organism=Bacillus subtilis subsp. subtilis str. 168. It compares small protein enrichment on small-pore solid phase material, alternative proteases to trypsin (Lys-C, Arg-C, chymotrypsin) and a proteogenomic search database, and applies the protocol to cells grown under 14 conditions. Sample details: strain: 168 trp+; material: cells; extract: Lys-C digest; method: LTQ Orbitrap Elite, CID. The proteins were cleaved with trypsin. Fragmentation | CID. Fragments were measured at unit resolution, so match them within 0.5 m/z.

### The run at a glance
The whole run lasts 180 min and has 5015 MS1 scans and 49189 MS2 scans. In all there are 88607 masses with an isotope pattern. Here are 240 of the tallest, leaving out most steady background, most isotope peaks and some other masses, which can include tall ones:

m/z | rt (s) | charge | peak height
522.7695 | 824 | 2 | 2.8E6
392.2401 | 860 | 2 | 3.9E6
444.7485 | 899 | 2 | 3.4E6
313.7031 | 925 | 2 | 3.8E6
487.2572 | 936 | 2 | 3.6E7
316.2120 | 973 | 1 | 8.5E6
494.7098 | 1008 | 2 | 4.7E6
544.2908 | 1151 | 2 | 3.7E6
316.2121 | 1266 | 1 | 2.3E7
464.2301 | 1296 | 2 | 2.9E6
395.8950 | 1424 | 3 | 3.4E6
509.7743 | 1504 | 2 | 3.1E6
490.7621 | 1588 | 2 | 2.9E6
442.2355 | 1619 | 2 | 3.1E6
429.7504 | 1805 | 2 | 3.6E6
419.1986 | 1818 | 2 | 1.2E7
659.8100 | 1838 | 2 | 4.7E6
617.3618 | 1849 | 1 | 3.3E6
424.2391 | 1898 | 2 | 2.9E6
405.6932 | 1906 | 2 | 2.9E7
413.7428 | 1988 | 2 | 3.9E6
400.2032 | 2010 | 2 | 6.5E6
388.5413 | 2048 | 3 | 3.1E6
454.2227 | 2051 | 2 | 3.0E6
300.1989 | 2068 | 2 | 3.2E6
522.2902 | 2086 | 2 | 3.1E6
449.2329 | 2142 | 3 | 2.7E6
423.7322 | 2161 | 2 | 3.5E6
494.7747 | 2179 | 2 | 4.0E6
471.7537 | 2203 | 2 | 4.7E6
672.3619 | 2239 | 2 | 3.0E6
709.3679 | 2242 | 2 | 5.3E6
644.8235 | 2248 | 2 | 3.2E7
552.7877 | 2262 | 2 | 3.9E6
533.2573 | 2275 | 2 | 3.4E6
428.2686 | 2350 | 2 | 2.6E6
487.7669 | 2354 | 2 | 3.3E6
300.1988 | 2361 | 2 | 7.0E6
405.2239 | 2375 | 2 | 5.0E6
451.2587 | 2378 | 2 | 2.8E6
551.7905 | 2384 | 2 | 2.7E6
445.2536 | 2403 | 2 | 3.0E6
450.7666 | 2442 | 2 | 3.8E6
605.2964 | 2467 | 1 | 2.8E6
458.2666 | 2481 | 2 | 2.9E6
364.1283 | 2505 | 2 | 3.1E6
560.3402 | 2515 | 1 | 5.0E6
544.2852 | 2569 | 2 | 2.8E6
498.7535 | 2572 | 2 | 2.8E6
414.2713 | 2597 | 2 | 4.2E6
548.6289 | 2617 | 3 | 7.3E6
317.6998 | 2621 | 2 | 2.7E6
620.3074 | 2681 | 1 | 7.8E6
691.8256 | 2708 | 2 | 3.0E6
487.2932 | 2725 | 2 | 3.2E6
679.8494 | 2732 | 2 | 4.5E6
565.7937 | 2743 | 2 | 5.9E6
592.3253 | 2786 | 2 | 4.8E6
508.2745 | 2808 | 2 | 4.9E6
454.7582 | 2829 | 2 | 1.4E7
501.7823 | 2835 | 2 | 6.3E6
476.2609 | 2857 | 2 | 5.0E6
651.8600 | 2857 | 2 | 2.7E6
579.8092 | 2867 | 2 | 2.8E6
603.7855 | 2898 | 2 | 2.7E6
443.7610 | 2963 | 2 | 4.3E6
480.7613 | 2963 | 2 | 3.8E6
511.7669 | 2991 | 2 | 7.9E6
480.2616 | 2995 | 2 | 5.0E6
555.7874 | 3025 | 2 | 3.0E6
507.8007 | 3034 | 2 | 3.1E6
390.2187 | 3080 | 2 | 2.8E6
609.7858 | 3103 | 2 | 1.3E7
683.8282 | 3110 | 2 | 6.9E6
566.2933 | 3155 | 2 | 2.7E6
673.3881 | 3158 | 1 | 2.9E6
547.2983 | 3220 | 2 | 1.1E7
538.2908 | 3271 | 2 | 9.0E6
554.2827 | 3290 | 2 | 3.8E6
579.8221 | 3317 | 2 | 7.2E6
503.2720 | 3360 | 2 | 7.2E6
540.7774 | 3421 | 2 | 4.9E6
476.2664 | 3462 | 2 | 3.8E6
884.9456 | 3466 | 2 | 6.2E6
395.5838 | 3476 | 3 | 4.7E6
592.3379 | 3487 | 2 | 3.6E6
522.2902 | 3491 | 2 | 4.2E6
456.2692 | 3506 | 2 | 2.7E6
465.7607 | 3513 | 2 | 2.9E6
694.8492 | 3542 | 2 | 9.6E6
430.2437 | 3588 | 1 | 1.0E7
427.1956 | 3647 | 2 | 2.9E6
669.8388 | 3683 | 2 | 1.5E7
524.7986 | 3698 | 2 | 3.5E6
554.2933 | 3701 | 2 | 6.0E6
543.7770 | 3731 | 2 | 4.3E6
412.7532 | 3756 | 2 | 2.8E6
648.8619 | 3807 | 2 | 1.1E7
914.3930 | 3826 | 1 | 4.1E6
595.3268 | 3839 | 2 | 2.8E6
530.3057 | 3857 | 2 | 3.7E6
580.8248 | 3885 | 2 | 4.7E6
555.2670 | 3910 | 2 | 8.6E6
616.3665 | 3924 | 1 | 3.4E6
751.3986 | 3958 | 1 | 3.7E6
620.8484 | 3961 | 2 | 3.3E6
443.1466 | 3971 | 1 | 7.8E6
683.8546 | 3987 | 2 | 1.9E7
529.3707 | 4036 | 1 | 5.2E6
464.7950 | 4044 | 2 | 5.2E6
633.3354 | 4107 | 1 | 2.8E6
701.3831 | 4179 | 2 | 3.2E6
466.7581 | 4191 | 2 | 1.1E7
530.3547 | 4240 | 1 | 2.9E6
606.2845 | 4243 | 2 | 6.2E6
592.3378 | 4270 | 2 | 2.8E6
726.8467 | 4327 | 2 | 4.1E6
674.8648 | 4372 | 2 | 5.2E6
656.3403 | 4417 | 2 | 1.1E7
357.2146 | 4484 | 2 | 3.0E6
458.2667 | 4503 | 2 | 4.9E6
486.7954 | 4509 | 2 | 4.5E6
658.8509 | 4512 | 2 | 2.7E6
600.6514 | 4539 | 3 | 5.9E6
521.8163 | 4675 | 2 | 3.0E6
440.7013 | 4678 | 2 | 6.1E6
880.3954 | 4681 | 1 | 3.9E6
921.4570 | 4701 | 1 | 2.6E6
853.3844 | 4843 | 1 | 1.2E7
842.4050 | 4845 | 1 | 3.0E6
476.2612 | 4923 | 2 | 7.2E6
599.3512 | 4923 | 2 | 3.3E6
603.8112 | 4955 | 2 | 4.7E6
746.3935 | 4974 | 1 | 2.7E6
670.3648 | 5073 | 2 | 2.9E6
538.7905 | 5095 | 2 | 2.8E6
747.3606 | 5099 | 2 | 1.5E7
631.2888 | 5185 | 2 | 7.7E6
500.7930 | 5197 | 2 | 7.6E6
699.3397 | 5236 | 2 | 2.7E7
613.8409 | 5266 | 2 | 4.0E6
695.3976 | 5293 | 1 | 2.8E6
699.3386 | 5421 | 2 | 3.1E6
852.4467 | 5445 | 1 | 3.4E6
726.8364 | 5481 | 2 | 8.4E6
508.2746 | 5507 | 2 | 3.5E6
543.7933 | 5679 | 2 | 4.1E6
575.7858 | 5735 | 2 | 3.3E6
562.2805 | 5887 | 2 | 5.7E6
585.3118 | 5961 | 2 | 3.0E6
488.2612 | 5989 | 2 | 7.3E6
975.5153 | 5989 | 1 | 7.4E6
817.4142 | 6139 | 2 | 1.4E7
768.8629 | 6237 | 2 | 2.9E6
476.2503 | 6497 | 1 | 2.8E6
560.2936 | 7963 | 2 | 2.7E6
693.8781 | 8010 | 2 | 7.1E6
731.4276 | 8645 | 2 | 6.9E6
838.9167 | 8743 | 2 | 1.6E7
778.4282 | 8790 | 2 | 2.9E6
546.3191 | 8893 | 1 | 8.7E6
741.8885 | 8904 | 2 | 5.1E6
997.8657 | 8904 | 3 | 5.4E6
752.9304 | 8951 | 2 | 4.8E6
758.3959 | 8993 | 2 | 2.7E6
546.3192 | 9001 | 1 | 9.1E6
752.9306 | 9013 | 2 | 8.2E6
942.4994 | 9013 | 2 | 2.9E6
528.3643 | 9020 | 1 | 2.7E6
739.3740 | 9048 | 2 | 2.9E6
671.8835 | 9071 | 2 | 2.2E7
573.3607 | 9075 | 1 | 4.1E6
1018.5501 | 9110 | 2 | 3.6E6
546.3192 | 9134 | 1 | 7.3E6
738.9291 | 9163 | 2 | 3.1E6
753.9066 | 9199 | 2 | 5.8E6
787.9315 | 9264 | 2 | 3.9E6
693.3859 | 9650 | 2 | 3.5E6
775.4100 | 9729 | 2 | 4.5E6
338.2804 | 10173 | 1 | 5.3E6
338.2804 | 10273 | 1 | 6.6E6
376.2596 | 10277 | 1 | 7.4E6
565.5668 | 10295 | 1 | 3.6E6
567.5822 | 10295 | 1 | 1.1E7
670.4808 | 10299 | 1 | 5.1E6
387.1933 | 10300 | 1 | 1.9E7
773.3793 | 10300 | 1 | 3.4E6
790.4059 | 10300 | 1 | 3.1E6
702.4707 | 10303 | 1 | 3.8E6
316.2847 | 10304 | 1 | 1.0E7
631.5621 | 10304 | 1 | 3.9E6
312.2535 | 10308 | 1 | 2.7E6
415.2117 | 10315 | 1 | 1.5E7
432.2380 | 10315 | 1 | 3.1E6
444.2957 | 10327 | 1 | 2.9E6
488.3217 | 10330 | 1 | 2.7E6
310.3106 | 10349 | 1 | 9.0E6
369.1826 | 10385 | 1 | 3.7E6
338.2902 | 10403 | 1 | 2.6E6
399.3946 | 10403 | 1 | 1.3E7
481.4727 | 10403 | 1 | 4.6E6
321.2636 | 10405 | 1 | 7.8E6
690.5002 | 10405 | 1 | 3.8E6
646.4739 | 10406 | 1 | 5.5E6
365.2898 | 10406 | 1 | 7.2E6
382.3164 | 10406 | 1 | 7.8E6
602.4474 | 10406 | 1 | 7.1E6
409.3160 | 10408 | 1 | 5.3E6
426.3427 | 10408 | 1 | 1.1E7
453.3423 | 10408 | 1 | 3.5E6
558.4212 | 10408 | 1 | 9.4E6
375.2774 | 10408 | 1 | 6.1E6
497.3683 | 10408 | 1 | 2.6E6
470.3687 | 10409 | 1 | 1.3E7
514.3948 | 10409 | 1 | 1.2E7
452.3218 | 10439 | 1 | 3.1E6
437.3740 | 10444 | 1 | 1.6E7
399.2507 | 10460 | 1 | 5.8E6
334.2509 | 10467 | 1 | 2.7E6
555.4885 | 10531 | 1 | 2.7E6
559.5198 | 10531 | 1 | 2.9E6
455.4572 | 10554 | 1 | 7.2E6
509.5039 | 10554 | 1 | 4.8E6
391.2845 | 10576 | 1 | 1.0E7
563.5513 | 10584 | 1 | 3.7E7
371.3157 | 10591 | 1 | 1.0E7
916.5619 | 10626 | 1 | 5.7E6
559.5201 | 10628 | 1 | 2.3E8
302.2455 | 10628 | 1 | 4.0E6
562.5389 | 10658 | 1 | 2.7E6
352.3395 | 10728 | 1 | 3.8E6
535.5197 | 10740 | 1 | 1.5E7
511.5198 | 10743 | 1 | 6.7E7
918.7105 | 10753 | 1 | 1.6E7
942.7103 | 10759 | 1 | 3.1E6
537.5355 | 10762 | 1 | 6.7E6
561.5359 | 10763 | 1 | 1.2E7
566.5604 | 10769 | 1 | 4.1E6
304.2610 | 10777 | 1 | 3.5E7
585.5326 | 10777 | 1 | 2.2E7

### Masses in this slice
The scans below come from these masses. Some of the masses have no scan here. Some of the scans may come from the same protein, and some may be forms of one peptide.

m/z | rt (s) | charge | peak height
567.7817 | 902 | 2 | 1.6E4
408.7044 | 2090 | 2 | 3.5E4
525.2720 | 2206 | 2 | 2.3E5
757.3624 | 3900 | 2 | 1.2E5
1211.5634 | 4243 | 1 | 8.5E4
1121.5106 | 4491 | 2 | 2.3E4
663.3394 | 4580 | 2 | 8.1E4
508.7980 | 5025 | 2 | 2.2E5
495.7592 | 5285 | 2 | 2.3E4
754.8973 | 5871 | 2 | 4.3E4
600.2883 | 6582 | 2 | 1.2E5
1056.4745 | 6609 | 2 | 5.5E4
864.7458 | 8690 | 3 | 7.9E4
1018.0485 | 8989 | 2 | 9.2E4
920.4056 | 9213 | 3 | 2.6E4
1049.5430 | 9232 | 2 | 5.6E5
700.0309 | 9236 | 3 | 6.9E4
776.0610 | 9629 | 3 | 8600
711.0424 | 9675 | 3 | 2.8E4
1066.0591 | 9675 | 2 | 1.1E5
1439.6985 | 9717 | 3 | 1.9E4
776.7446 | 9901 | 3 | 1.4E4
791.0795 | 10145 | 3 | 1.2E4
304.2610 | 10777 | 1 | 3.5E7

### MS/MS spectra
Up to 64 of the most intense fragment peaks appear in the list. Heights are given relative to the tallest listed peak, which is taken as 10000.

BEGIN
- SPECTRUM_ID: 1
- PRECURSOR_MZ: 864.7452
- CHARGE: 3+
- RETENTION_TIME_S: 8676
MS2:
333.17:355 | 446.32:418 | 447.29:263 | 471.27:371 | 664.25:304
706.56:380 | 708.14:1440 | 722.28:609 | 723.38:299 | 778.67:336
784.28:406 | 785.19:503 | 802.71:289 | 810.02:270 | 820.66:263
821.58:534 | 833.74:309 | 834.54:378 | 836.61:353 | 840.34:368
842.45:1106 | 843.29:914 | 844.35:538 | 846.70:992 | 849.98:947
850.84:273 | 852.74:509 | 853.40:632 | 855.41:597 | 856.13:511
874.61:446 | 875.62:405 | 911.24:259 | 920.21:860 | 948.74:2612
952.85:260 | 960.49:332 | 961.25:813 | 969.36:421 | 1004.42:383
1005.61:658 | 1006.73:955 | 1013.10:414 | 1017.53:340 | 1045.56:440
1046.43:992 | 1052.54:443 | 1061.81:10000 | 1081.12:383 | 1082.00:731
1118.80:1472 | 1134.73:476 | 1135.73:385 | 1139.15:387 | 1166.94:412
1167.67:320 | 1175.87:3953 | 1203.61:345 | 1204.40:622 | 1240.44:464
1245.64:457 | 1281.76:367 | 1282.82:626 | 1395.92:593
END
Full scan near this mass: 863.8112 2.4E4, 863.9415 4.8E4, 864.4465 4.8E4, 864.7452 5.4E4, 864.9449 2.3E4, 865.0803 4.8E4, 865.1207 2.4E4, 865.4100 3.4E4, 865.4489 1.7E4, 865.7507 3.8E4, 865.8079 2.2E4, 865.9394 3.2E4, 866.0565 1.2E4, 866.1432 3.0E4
Best match: IENNPEGEEEEELINFGRQFAK
Probability correct: 90%
Fragment assignments: 471.27 = b4, 706.56 = y6, 708.14 = y18^3+, 846.70 = y14-H2O^2+, 853.40 = y7, 920.21 = y15^2+, 948.74 = y16^2+, 1013.10 = y17^2+, 1061.81 = y18^2+, 1118.80 = y19^2+, 1175.87 = y20^2+

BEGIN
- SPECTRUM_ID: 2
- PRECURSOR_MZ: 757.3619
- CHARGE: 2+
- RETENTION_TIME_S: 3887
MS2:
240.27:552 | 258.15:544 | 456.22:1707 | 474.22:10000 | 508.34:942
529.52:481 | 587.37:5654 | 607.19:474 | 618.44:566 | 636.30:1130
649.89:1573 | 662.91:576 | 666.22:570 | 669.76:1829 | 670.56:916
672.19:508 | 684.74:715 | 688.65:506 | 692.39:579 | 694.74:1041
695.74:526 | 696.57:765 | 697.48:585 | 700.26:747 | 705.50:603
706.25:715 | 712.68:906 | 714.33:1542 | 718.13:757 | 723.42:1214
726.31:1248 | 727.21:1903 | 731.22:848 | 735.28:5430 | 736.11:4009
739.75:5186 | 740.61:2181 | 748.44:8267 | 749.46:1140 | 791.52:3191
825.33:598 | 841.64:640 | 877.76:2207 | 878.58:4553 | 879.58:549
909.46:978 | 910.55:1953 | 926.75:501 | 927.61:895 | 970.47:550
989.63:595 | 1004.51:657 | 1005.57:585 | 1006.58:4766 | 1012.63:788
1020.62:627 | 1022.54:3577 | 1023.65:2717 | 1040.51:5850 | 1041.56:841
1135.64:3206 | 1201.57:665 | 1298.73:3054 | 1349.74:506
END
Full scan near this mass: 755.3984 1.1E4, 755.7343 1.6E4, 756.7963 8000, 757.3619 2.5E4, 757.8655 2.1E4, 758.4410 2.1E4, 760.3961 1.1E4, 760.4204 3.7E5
Best match: NTYEQSGFLPTEK
Probability correct: 99%
Fragment assignments: 258.15 = y2-H2O, 456.22 = y4-H2O, 474.22 = y4, 508.34 = b4, 587.37 = y5, 618.44 = b5-H2O, 636.30 = b5, 649.89 = y11^2+, 705.50 = b6-H2O, 706.25 = b6-NH3, 723.42 = b6, 748.44 = p-H2O^2+, 791.52 = y7, 878.58 = y8, 879.58 = y8 isotope, 909.46 = b8-H2O, 927.61 = b8, 989.63 = y9-NH3, 1006.58 = y9, 1012.63 = a9, 1022.54 = b9-H2O, 1023.65 = b9-H2O isotope, 1040.51 = b9, 1041.56 = b9 isotope, 1135.64 = y10, 1298.73 = y11, 1349.74 = b12-H2O

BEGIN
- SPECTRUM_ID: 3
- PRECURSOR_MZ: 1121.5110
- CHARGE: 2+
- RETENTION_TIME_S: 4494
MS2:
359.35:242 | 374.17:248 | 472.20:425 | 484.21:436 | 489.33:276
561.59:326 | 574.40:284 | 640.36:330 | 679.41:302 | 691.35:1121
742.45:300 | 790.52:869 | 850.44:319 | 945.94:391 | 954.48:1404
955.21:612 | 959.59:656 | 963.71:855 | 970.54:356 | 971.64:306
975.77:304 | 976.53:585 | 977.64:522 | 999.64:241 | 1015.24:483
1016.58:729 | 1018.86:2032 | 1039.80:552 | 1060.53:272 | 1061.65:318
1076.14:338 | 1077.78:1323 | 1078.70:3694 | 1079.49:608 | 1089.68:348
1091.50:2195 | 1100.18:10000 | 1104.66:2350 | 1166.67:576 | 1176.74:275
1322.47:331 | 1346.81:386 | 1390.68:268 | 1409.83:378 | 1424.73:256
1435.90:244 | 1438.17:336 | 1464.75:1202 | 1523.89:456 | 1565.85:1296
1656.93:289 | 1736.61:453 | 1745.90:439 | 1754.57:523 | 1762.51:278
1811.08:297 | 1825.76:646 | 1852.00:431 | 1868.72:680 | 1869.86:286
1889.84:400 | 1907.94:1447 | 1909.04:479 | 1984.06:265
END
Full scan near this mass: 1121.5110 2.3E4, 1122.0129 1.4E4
Best match: (+43.01)-YKPNMTC(+57.02)QVTGEVSDDNLK
Probability correct: 85%
Fragment assignments: 374.17 = y3, 489.33 = y4, 691.35 = y6, 790.52 = y7, 954.48 = y17^2+, 959.59 = y9-NH3, 976.53 = y9, 1018.86 = y18^2+, 1060.53 = y10-NH3, 1077.78 = y10, 1176.74 = y11, 1424.73 = a12, 1464.75 = y13, 1565.85 = y14, 1868.72 = b16, 1869.86 = b16 isotope, 1889.84 = y17-H2O, 1907.94 = y17, 1909.04 = y17 isotope

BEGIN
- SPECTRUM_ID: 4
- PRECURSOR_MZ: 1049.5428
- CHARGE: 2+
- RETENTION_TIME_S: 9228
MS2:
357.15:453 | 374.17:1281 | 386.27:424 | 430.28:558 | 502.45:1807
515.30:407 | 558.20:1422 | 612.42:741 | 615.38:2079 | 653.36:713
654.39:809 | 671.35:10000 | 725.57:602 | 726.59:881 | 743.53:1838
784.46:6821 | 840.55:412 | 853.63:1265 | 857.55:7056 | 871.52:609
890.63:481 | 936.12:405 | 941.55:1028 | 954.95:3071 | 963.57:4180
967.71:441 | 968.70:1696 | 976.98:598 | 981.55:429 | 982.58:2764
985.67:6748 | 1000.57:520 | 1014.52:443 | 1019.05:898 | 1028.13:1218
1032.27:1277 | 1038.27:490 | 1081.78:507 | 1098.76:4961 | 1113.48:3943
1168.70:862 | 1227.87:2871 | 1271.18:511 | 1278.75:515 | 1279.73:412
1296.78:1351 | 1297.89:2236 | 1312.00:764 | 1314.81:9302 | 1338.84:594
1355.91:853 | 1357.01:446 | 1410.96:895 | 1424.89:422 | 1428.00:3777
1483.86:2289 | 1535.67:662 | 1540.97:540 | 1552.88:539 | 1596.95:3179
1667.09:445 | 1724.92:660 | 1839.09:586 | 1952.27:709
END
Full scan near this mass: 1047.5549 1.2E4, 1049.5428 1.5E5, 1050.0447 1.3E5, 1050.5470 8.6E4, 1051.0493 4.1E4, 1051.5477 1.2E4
Best match: (+43.01)-EGAEQIISEIQNQLQNLK
Probability correct: 90%
Fragment assignments: 374.17 = y3, 430.28 = b4, 502.45 = y4, 558.20 = b5, 615.38 = y5, 653.36 = b6-H2O, 654.39 = b6-NH3, 671.35 = b6, 725.57 = y6-H2O, 726.59 = y6-NH3, 743.53 = y6, 784.46 = b7, 840.55 = y7-NH3, 853.63 = b8-H2O, 857.55 = y7, 871.52 = b8, 890.63 = y15-H2O^2+, 963.57 = y17^2+, 967.71 = y8-H2O, 968.70 = y8-NH3, 982.58 = b9-H2O, 985.67 = y8, 1000.57 = b9, 1081.78 = y9-NH3, 1098.76 = y9, 1113.48 = b10, 1227.87 = y10, 1296.78 = y11-H2O, 1297.89 = y11-NH3, 1314.81 = y11, 1338.84 = b12-NH3, 1355.91 = b12, 1357.01 = b12 isotope, 1410.96 = y12-NH3, 1428.00 = y12, 1483.86 = b13, 1540.97 = y13, 1596.95 = b14, 1724.92 = b15, 1839.09 = b16, 1952.27 = b17

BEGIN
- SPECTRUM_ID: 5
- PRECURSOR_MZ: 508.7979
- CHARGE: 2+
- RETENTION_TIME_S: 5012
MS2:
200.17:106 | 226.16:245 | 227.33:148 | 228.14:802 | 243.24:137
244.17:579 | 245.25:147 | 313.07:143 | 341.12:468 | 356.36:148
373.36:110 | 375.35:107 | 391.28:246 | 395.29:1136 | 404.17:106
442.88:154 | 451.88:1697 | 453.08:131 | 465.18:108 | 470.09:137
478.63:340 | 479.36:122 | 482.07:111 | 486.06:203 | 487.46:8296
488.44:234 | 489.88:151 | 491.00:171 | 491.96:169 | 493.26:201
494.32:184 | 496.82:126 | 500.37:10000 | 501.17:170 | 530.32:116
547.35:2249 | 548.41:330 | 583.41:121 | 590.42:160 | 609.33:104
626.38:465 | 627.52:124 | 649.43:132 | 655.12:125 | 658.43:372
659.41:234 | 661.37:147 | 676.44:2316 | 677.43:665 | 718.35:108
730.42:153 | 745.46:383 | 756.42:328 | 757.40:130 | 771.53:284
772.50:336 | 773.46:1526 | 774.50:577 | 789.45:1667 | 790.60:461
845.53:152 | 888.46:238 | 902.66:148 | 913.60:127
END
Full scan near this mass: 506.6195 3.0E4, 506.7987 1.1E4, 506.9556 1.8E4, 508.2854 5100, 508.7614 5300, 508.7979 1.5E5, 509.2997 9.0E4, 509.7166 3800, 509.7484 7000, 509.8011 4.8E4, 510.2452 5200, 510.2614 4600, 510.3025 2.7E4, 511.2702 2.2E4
Best match: (+43.01)-ALLERFPK
Probability correct: 90%
Fragment assignments: 226.16 = y2-H2O, 228.14 = b2, 244.17 = y2, 341.12 = b3, 391.28 = y3, 395.29 = y6^2+, 451.88 = y7^2+, 547.35 = y4, 548.41 = y4 isotope, 626.38 = b5, 627.52 = b5 isotope, 658.43 = y5-H2O, 676.44 = y5, 677.43 = y5 isotope, 745.46 = a6, 756.42 = b6-NH3, 757.40 = b6-NH3 isotope, 771.53 = y6-H2O, 772.50 = y6-NH3, 773.46 = b6, 774.50 = b6 isotope, 789.45 = y6, 790.60 = y6 isotope

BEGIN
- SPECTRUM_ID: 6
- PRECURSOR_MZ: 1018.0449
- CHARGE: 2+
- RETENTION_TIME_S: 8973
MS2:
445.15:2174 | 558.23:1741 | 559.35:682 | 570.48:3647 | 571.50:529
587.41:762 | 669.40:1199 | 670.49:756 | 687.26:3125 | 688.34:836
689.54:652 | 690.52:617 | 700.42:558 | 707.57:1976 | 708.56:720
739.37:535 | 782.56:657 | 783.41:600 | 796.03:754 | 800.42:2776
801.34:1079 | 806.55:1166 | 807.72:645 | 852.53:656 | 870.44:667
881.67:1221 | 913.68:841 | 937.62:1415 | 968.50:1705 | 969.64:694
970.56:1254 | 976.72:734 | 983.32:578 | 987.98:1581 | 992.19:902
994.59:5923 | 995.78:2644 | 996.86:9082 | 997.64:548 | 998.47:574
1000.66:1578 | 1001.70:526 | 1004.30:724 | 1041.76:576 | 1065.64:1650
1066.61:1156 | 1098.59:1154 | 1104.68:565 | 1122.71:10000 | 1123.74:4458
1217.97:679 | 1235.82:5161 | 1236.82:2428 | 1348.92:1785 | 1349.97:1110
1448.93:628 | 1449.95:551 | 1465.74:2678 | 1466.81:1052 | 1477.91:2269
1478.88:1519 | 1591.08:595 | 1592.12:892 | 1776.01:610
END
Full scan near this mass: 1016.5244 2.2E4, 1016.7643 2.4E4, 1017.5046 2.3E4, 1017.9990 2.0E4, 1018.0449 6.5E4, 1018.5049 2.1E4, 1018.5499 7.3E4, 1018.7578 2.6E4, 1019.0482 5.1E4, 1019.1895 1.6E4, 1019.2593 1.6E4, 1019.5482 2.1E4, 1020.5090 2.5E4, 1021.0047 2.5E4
Best match: (+43.01)-GTGWIEILGAGMVHPNVLK
Probability correct: 70%
Fragment assignments: 445.15 = b4, 558.23 = b5, 559.35 = b5 isotope, 570.48 = y5, 571.50 = y5 isotope, 669.40 = b6-H2O, 687.26 = b6, 688.34 = b6 isotope, 707.57 = y6, 708.56 = y6 isotope, 782.56 = b7-H2O, 796.03 = y15^2+, 800.42 = b7, 801.34 = b7 isotope, 806.55 = y7, 807.72 = y7 isotope, 913.68 = b8, 937.62 = y8, 970.56 = b9, 994.59 = y9, 995.78 = y9 isotope, 1041.76 = b10, 1065.64 = y10, 1066.61 = y10 isotope, 1098.59 = b11, 1104.68 = y11-H2O, 1122.71 = y11, 1123.74 = y11 isotope, 1235.82 = y12, 1236.82 = y12 isotope, 1348.92 = y13, 1349.97 = y13 isotope, 1465.74 = b14, 1466.81 = b14 isotope, 1477.91 = y14, 1478.88 = y14 isotope, 1591.08 = y15, 1776.01 = b17

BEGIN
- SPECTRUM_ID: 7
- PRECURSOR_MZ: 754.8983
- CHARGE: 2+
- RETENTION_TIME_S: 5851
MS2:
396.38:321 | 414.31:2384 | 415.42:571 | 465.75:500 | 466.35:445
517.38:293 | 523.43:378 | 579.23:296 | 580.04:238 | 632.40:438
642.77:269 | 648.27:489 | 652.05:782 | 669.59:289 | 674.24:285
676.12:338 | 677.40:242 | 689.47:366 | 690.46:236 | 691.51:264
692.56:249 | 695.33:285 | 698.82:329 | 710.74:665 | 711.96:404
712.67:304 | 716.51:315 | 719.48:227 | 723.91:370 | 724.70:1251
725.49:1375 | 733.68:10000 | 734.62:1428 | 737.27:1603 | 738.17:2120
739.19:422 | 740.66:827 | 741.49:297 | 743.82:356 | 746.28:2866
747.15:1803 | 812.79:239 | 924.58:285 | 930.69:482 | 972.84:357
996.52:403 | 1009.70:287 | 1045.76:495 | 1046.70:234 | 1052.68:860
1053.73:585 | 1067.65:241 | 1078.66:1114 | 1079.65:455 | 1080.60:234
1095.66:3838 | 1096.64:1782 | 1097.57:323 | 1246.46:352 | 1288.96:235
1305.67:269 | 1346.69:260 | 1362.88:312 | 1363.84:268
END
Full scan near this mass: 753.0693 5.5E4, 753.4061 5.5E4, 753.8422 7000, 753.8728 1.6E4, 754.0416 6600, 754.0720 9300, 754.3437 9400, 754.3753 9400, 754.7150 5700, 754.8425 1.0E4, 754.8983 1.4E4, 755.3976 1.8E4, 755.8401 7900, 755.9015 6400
Best match: (+43.01)-YGSIDNRFVPLGK
Probability correct: 85%
Fragment assignments: 396.38 = y4-H2O, 414.31 = y4, 415.42 = y4 isotope, 579.23 = b5, 746.28 = p-H2O^2+, 930.69 = y8, 996.52 = b8, 1045.76 = y9, 1046.70 = y9 isotope, 1067.65 = a9, 1078.66 = b9-NH3, 1079.65 = b9-NH3 isotope, 1095.66 = b9, 1096.64 = b9 isotope, 1305.67 = b11, 1362.88 = b12, 1363.84 = b12 isotope

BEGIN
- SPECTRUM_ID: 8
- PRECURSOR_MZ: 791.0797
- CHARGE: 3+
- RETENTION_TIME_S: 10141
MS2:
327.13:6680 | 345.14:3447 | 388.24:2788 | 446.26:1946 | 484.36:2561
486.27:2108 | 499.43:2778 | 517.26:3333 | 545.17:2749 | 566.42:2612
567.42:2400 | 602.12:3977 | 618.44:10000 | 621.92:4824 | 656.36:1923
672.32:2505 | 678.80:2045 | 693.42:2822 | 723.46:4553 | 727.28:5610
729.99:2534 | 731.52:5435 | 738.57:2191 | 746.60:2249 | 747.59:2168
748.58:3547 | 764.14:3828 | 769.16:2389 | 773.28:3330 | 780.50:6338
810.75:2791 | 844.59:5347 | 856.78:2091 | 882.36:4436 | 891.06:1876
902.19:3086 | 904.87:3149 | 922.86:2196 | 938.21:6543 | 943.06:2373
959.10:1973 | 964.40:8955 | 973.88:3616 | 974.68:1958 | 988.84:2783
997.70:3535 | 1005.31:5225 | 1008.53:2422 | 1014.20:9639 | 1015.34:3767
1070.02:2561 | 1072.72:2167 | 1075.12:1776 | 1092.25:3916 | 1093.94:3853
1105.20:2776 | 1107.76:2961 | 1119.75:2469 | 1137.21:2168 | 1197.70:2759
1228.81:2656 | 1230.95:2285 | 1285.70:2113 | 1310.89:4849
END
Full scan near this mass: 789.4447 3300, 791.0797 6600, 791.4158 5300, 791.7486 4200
Best match: (+43.01)-DGEVTDEILQAALEIITEQLK
Probability correct: 85%
Fragment assignments: 327.13 = b3-H2O, 345.14 = b3, 388.24 = y3, 517.26 = y4, 545.17 = b5, 618.44 = y5, 731.52 = y6, 844.59 = y7, 856.78 = y15^2+, 964.40 = y17^2+, 1014.20 = y18^2+, 1228.81 = y11, 1285.70 = b12

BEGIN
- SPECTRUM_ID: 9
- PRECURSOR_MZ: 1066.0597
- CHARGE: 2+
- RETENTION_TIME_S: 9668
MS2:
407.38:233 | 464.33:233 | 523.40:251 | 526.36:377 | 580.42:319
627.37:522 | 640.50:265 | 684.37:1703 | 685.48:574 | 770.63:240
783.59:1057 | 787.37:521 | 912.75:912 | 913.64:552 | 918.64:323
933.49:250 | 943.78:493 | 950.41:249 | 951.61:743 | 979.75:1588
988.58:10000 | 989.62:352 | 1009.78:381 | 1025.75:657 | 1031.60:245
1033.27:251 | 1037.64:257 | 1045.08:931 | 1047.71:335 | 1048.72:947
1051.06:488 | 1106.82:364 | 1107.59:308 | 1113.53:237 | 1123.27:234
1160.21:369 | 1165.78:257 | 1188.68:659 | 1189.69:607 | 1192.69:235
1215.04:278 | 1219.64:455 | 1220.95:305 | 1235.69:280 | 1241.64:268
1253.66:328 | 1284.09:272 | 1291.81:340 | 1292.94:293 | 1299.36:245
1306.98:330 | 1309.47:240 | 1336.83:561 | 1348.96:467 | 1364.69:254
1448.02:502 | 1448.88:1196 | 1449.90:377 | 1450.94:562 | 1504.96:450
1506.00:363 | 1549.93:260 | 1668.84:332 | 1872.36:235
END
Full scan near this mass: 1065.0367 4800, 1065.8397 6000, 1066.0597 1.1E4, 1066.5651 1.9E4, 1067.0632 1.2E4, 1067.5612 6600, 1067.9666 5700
Best match: (+43.01)-LPSELVNFYLEVGYGFIK
Probability correct: 85%
Fragment assignments: 407.38 = y3, 464.33 = y4, 627.37 = y5, 684.37 = y6, 685.48 = y6 isotope, 783.59 = y7, 912.75 = y8, 913.64 = y8 isotope, 943.78 = b8, 1025.75 = y9, 1106.82 = b9, 1188.68 = y10, 1189.69 = y10 isotope, 1219.64 = b10, 1348.96 = b11, 1448.02 = b12, 1504.96 = b13, 1506.00 = b13 isotope

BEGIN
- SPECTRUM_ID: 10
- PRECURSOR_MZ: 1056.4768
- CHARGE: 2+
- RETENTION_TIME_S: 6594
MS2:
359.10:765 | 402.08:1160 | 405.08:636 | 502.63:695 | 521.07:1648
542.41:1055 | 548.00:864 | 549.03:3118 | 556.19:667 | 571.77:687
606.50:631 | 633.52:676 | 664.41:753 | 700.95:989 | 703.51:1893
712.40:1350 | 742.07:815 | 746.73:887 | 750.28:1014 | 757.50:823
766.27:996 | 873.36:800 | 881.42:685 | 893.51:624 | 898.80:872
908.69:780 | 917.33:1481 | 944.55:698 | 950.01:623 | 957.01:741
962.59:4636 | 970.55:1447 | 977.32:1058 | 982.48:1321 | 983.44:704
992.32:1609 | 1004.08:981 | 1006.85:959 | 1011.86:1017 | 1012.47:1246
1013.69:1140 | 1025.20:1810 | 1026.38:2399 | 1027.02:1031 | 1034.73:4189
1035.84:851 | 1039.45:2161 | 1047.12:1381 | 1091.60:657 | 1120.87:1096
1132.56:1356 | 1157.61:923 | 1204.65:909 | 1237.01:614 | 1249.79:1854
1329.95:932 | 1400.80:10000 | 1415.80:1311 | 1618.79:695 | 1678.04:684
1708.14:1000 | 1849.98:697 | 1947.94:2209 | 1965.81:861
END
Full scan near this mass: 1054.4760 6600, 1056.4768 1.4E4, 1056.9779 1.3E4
Best match: (+43.01)-ENDFYPVNQSEIEEVEK
Probability correct: 85%
Fragment assignments: 402.08 = b3, 549.03 = b4, 633.52 = y5, 700.95 = y12^2+, 712.40 = b5, 746.73 = y6, 908.69 = b7, 944.55 = y8-H2O, 962.59 = y8, 970.55 = y16^2+, 1132.56 = b9-H2O, 1204.65 = y10, 1400.80 = y12, 1947.94 = b16-H2O, 1965.81 = b16

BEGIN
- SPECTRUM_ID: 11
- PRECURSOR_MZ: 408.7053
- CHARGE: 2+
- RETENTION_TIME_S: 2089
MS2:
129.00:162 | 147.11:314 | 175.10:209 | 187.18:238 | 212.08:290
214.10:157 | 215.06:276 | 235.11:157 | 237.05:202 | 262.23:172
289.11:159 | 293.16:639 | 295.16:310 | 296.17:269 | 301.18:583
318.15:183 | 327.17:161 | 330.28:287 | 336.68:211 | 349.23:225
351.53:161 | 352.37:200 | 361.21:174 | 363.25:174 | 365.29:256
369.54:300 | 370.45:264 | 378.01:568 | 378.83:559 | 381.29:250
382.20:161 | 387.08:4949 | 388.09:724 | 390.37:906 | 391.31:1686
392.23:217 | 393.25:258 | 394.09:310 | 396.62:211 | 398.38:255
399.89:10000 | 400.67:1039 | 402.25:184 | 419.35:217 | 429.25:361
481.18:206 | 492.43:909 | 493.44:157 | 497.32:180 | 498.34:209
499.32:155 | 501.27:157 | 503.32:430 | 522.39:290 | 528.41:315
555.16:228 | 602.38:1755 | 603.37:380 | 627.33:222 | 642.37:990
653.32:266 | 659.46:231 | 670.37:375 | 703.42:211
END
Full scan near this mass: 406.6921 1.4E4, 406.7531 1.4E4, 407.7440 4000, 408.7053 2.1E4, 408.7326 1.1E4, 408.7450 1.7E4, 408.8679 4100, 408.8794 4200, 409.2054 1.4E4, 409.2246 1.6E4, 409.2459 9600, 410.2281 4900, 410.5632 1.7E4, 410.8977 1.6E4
Best match: (+43.01)-MNVQGPK
Probability correct: 85%
Fragment assignments: 175.10 = b1, 301.18 = y3, 399.89 = p-H2O^2+, 429.25 = y4, 528.41 = y5, 555.16 = b5-H2O, 642.37 = y6, 653.32 = b6-NH3, 670.37 = b6

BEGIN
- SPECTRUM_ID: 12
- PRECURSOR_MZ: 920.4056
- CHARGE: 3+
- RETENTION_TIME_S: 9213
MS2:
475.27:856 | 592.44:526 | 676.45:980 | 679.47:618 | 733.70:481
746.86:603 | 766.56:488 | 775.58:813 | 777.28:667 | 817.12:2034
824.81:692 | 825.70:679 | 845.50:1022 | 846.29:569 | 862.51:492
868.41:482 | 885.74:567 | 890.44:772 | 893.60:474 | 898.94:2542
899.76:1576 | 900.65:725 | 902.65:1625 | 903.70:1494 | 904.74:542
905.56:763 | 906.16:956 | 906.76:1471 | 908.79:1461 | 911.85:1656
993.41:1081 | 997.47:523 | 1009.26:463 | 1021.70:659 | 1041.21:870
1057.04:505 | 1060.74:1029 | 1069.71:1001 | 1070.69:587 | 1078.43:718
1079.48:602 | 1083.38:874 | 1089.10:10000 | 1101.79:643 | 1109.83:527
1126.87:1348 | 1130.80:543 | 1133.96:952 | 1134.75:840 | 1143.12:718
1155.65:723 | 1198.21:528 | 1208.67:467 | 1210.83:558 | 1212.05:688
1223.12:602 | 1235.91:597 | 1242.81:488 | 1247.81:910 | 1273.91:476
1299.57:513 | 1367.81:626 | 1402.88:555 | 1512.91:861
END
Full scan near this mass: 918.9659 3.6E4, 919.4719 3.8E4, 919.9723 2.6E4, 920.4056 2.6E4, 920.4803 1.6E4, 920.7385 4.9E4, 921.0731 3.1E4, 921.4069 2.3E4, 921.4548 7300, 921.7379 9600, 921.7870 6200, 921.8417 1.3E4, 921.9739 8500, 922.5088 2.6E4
Best match: (+43.01)-TC(+57.02)AVFGSGDTAYEFFC(+57.02)GAVDTLEAK
Probability correct: 85%
Fragment assignments: 475.27 = b4, 676.45 = y6, 775.58 = y7 or b14^2+, 902.65 = y16-H2O^2+, 911.85 = y16^2+, 997.47 = y18^2+, 1041.21 = y19^2+, 1060.74 = y20-H2O^2+, 1069.71 = y20^2+, 1143.12 = y21^2+, 1210.83 = y11

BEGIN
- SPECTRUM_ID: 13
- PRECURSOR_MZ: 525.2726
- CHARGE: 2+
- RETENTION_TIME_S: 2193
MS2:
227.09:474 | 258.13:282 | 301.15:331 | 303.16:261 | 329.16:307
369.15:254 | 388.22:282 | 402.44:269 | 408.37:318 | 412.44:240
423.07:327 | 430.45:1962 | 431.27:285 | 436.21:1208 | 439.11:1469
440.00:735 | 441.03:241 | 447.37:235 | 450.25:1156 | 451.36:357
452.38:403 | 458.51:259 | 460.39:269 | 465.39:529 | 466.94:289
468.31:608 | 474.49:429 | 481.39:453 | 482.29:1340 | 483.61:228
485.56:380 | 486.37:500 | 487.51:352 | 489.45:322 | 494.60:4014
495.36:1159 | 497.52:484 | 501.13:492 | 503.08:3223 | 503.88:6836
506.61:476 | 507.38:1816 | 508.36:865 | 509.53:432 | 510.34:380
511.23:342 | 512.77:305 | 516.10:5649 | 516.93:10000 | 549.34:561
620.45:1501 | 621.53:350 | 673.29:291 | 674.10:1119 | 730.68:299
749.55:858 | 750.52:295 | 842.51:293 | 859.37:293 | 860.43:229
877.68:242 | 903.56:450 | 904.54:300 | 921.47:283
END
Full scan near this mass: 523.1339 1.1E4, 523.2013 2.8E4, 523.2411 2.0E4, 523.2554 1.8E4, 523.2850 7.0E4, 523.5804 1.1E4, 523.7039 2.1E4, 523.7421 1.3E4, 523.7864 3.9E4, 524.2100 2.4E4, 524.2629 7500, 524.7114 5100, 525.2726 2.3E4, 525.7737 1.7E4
Best match: (+43.01)-EQEAVFRK
Probability correct: 85%
Fragment assignments: 301.15 = b2, 303.16 = y2, 430.45 = y7-H2O^2+ or b3, 439.11 = y7^2+, 450.25 = y3, 451.36 = y3 isotope, 501.13 = b4, 516.10 = p-H2O^2+, 549.34 = y4, 620.45 = y5, 621.53 = y5 isotope, 749.55 = y6, 750.52 = y6 isotope, 903.56 = b7, 904.54 = b7 isotope

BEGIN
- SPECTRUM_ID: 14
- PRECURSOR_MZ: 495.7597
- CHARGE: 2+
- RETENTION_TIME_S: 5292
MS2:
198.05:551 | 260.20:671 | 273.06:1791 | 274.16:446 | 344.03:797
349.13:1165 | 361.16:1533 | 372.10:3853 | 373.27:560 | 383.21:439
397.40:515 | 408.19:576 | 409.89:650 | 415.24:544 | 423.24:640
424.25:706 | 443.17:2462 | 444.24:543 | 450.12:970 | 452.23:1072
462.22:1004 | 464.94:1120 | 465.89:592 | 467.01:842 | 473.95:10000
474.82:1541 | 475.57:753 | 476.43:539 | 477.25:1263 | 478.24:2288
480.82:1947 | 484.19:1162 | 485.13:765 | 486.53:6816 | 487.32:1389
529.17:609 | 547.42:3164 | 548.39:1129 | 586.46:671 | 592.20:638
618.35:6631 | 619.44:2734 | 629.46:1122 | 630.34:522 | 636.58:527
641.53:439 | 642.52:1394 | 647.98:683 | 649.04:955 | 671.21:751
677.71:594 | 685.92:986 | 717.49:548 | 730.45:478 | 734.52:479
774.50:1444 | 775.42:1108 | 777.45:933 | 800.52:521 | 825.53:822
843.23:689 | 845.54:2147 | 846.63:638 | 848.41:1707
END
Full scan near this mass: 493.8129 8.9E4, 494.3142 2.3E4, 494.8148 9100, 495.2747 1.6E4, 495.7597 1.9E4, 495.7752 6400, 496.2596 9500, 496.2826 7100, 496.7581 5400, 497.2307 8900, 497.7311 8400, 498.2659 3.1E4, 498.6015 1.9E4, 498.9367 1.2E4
Best match: no peptide assigned

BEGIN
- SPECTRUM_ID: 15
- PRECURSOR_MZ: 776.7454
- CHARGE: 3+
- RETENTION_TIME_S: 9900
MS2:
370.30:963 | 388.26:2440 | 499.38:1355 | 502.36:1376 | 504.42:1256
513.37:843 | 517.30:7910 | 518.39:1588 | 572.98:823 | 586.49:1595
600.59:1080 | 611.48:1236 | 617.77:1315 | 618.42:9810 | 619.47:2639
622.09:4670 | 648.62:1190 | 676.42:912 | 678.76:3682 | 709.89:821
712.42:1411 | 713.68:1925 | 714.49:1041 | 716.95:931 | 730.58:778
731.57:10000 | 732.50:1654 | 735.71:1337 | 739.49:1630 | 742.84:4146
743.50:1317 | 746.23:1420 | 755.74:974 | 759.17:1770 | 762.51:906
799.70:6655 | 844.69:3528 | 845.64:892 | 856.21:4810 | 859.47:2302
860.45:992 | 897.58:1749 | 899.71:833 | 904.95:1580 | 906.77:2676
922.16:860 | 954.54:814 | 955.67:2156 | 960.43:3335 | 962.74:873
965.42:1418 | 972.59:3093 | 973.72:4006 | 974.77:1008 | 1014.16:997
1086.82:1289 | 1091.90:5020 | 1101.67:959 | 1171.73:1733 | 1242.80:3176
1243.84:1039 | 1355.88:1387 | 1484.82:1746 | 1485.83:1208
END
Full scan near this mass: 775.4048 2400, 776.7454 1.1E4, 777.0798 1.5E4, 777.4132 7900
Compared with scan 8, this peptide measures about 43.00 Da lighter. Shared peaks include scan 8's y3, y4, y5, y6, y7 and y18^2+. Shifted by that mass: scan 8's b5 to 502.36, b12 to 1242.80.
Best match: DGEVTDEILQAALEIITEQLK
Probability correct: 99%
Fragment assignments: 388.26 = y3, 499.38 = y4-H2O, 502.36 = b5, 517.30 = y4, 518.39 = y4 isotope, 586.49 = b11^2+, 618.42 = y5, 619.47 = y5 isotope, 622.09 = b12^2+, 678.76 = b13^2+, 731.57 = y6, 732.50 = y6 isotope, 735.71 = y13^2+, 742.84 = b14^2+, 799.70 = b15^2+, 844.69 = y7, 845.64 = y7 isotope, 856.21 = b16^2+, 859.47 = b8, 860.45 = b8 isotope, 897.58 = b17-H2O^2+, 906.77 = b17^2+, 954.54 = b9-H2O, 955.67 = y8-H2O or y17-H2O^2+, 972.59 = b9, 973.72 = y8, 974.77 = y8 isotope, 1014.16 = y18^2+, 1086.82 = y9, 1091.90 = b20^2+, 1171.73 = b11, 1242.80 = b12, 1243.84 = b12 isotope, 1355.88 = b13, 1484.82 = b14, 1485.83 = b14 isotope

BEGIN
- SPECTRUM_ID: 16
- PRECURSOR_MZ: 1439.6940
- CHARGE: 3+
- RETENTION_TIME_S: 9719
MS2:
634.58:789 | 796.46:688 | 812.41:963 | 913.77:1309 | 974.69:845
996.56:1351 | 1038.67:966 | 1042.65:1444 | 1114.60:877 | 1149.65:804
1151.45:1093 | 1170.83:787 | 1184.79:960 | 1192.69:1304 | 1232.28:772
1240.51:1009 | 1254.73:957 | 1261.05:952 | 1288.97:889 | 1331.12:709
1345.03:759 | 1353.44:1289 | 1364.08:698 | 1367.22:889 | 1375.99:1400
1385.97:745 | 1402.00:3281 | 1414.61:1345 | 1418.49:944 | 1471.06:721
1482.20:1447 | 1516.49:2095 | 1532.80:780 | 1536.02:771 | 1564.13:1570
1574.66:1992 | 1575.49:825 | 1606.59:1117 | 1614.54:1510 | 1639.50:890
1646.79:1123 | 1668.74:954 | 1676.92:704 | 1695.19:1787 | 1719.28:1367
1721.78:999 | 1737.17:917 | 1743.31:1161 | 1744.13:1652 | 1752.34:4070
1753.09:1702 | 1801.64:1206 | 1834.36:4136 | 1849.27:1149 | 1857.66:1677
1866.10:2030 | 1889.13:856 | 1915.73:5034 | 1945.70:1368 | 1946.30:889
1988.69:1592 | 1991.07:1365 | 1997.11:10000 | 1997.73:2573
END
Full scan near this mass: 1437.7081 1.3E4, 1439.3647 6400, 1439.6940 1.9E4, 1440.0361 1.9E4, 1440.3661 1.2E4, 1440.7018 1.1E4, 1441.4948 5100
Best match: NPIYYYDIQIATSLTEFLRKIEEN(+0.98)DQYYLDLLDDE
Probability correct: 35%
Also possible: NPIYYYDIQIATSLTEFLRKIEENDQ(+0.98)YYLDLLDDE 15%
Fragment assignments, assuming the first: 634.58 = b5-NH3, 796.46 = b6-H2O, 1042.65 = b8, 1170.83 = b9, 1482.20 = y24^2+, 1516.49 = b25^2+, 1574.66 = y26^2+, 1695.19 = y28^2+, 1752.34 = y29^2+, 1834.36 = y30^2+, 1857.66 = b30^2+, 1915.73 = y31^2+, 1997.11 = y32^2+

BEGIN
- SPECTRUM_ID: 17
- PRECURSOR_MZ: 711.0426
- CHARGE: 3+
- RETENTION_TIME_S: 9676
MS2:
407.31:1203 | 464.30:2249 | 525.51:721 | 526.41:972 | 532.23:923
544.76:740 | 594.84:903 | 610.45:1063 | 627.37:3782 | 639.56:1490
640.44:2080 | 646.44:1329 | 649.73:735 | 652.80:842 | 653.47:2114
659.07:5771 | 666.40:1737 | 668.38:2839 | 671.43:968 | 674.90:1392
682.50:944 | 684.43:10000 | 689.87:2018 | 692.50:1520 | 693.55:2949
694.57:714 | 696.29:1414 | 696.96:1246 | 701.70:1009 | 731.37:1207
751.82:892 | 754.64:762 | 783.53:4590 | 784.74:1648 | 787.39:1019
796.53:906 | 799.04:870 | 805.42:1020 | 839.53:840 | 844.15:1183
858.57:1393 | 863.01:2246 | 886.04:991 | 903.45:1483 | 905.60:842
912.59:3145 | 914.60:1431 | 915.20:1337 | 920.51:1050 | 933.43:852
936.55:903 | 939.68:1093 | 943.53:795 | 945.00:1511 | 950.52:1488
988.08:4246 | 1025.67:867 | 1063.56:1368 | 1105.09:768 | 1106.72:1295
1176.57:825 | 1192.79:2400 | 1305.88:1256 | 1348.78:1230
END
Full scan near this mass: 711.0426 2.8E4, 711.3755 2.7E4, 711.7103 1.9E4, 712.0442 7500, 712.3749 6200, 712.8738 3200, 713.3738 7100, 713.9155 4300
The same neutral mass as scan 9, at another charge and at about the same time. Recurring here: that scan's b11, y3, y4, y5, y6, y7, y8 and y9.
Best match: (+43.01)-LPSELVNFYLEVGYGFIK
Probability correct: 85%
Fragment assignments: 407.31 = y3, 464.30 = y4, 544.76 = b9-H2O^2+, 594.84 = y10^2+, 610.45 = b10^2+ or y5-NH3, 627.37 = y5, 668.38 = y11^2+, 674.90 = b11^2+, 682.50 = b6, 684.43 = y6, 783.53 = y7, 796.53 = b7, 863.01 = b15^2+, 912.59 = y8, 936.55 = b16^2+, 939.68 = y16^2+, 943.53 = b8, 988.08 = y17^2+, 1025.67 = y9, 1106.72 = b9, 1348.78 = b11

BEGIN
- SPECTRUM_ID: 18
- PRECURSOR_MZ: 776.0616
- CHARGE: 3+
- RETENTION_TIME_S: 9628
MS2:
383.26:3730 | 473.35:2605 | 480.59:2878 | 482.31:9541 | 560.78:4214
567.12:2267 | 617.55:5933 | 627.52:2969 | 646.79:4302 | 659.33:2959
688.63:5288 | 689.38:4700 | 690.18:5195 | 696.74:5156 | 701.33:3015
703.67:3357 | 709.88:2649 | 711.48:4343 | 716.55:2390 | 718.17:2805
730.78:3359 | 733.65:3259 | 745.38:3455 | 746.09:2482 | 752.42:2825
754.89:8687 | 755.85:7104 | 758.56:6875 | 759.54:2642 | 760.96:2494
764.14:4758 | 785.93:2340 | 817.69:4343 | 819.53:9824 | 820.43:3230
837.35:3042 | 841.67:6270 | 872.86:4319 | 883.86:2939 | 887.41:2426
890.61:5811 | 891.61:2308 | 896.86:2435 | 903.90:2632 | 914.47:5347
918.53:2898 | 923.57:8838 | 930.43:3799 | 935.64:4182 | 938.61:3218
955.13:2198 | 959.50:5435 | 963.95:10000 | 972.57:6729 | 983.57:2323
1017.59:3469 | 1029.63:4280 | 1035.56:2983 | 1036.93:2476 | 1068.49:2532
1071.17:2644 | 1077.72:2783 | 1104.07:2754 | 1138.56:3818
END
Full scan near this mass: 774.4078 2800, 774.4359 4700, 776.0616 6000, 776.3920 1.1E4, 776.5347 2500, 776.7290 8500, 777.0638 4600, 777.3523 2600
Best match: (+43.01)-ILLVYATMSGNTEAMADLIEK
Probability correct: 90%
Fragment assignments: 560.78 = y10^2+, 617.55 = y5, 627.52 = b5-H2O, 646.79 = y12^2+, 688.63 = y6, 690.18 = y13^2+, 716.55 = b6, 817.69 = b7, 819.53 = y7, 820.43 = y7 isotope, 841.67 = y16^2+, 890.61 = y8, 891.61 = y8 isotope, 972.57 = y18^2+, 1035.56 = b9

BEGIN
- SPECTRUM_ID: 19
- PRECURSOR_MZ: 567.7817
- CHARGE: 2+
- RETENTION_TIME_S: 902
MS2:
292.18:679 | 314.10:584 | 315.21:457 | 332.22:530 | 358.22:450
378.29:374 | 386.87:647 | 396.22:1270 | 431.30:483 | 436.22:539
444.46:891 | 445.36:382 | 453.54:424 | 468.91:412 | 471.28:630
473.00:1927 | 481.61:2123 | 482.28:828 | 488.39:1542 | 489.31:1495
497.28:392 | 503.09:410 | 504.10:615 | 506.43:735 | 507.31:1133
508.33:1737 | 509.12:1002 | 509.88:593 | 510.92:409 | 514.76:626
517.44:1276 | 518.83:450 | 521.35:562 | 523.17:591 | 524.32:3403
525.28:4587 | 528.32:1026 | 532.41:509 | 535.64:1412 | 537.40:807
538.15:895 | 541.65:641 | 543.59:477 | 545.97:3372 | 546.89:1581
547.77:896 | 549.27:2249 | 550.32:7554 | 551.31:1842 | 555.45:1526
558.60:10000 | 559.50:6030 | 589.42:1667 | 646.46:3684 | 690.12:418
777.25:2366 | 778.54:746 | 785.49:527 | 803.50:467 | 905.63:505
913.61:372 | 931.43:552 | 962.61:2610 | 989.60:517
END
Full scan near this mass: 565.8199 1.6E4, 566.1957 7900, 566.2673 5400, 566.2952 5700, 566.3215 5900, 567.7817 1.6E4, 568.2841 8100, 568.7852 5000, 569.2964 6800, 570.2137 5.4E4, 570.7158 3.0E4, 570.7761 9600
Best match: TAGQMGTGVQGK
Probability correct: 99%
Fragment assignments: 332.22 = y3, 358.22 = b4, 431.30 = y4, 444.46 = y9-H2O^2+, 473.00 = y10-H2O^2+, 488.39 = y5, 489.31 = b5, 508.33 = y11-H2O^2+, 517.44 = y11^2+, 528.32 = b6-H2O, 558.60 = p-H2O^2+, 589.42 = y6, 646.46 = y7, 785.49 = b9-H2O, 803.50 = b9, 905.63 = y9, 931.43 = b10, 962.61 = y10

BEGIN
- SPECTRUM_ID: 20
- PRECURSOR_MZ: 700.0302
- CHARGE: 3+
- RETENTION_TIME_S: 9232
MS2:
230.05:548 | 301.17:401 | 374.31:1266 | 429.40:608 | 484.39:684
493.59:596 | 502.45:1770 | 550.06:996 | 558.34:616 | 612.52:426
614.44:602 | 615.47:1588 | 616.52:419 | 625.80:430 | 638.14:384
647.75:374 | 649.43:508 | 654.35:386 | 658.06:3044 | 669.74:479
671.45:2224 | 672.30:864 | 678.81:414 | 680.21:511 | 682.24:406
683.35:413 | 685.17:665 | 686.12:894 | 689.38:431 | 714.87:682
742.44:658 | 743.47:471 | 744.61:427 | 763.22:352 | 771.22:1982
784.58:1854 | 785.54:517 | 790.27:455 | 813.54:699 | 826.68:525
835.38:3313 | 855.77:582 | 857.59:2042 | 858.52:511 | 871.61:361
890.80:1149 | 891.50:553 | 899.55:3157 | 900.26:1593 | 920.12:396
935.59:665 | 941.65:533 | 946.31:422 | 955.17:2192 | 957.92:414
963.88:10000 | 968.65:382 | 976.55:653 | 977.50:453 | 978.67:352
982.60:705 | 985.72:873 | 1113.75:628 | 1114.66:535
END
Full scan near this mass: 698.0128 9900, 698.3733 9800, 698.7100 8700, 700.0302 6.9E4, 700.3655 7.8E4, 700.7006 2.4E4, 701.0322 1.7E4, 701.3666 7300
The same neutral mass as scan 4, at another charge and at about the same time. Shared peaks include scan 4's b8, b10, y3, y4, y5, y7, y8 and y17^2+.
Best match: (+43.01)-EGAEQIISEIQNQLQNLK
Probability correct: 85%
Fragment assignments: 301.17 = b3, 374.31 = y3, 429.40 = y7^2+, 484.39 = y4-H2O, 502.45 = y4, 550.06 = y9^2+, 558.34 = b5, 614.44 = y10^2+, 615.47 = y5, 616.52 = y5 isotope, 654.35 = b6-NH3, 658.06 = y11^2+, 671.45 = b6, 672.30 = b6 isotope, 742.44 = b13^2+, 771.22 = y13^2+, 784.58 = b7, 785.54 = b7 isotope, 835.38 = y14^2+, 857.59 = y7, 858.52 = y7 isotope, 871.61 = b8, 890.80 = y15-H2O^2+, 899.55 = y15^2+, 920.12 = b16^2+, 963.88 = y17^2+, 968.65 = y8-NH3, 982.60 = b9-H2O, 985.72 = y8, 1113.75 = b10, 1114.66 = b10 isotope

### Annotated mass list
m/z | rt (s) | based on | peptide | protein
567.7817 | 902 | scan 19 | TAGQMGTGVQGK | flgK
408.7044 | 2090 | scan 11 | (+43.01)-MNVQGPK | ymfH
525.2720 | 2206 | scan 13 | (+43.01)-EQEAVFRK | ymfH
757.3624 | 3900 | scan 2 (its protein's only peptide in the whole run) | NTYEQSGFLPTEK | narJ (rests on one peptide)
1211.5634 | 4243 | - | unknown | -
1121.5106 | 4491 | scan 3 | (+43.01)-YKPNMTC(+57.02)QVTGEVSDDNLK | abrB
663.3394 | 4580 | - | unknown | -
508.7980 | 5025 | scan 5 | (+43.01)-ALLERFPK | dltA
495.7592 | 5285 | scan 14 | unknown | -
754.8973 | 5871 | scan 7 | (+43.01)-YGSIDNRFVPLGK | ymfH
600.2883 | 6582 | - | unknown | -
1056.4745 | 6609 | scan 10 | (+43.01)-ENDFYPVNQSEIEEVEK | yxxD
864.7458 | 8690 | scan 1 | IENNPEGEEEEELINFGRQFAK | ykuP
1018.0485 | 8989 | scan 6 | (+43.01)-GTGWIEILGAGMVHPNVLK (uncertain) | pheS, if the peptide is right
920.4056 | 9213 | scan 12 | (+43.01)-TC(+57.02)AVFGSGDTAYEFFC(+57.02)GAVDTLEAK | ykuP
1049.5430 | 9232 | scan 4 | (+43.01)-EGAEQIISEIQNQLQNLK | abrB
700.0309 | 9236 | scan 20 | (+43.01)-EGAEQIISEIQNQLQNLK | abrB
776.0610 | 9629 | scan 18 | (+43.01)-ILLVYATMSGNTEAMADLIEK | ykuP
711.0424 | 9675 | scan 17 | (+43.01)-LPSELVNFYLEVGYGFIK | yxxD
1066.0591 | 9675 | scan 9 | (+43.01)-LPSELVNFYLEVGYGFIK | yxxD
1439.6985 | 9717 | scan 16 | NPIYYYDIQIATSLTEFLRKIEEN(+0.98)DQYYLDLLDDE (only a guess) | yxxD, if the peptide is right
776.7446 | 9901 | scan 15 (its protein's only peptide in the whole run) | DGEVTDEILQAALEIITEQLK | yqaE (rests on one peptide)
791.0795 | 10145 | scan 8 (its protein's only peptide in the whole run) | (+43.01)-DGEVTDEILQAALEIITEQLK | yqaE (rests on one peptide)
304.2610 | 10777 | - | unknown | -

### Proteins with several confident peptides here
- Scans 1, 12 and 18: 3 peptides of Probable flavodoxin 2 (ykuP, O34589). These scans cover residues 4-24, 85-109 and 124-145 of its 151 residues.
- Scans 3, 4 and 20: 2 peptides of Transition state regulatory protein AbrB (abrB, P08874). These scans cover residues 50-68 and 79-96 of its 96 residues.
- Scans 7, 11 and 13: 3 peptides of Uncharacterized zinc protease YmfH (ymfH, O31766). These scans cover residues 44-56, 240-247 and 253-259 of its 428 residues.
- Scans 9, 10 and 17: 2 peptides of Immunity protein YxxD (yxxD, P40737). These scans cover residues 11-27 and 33-50 of its 147 residues. Scan 16 may belong here too.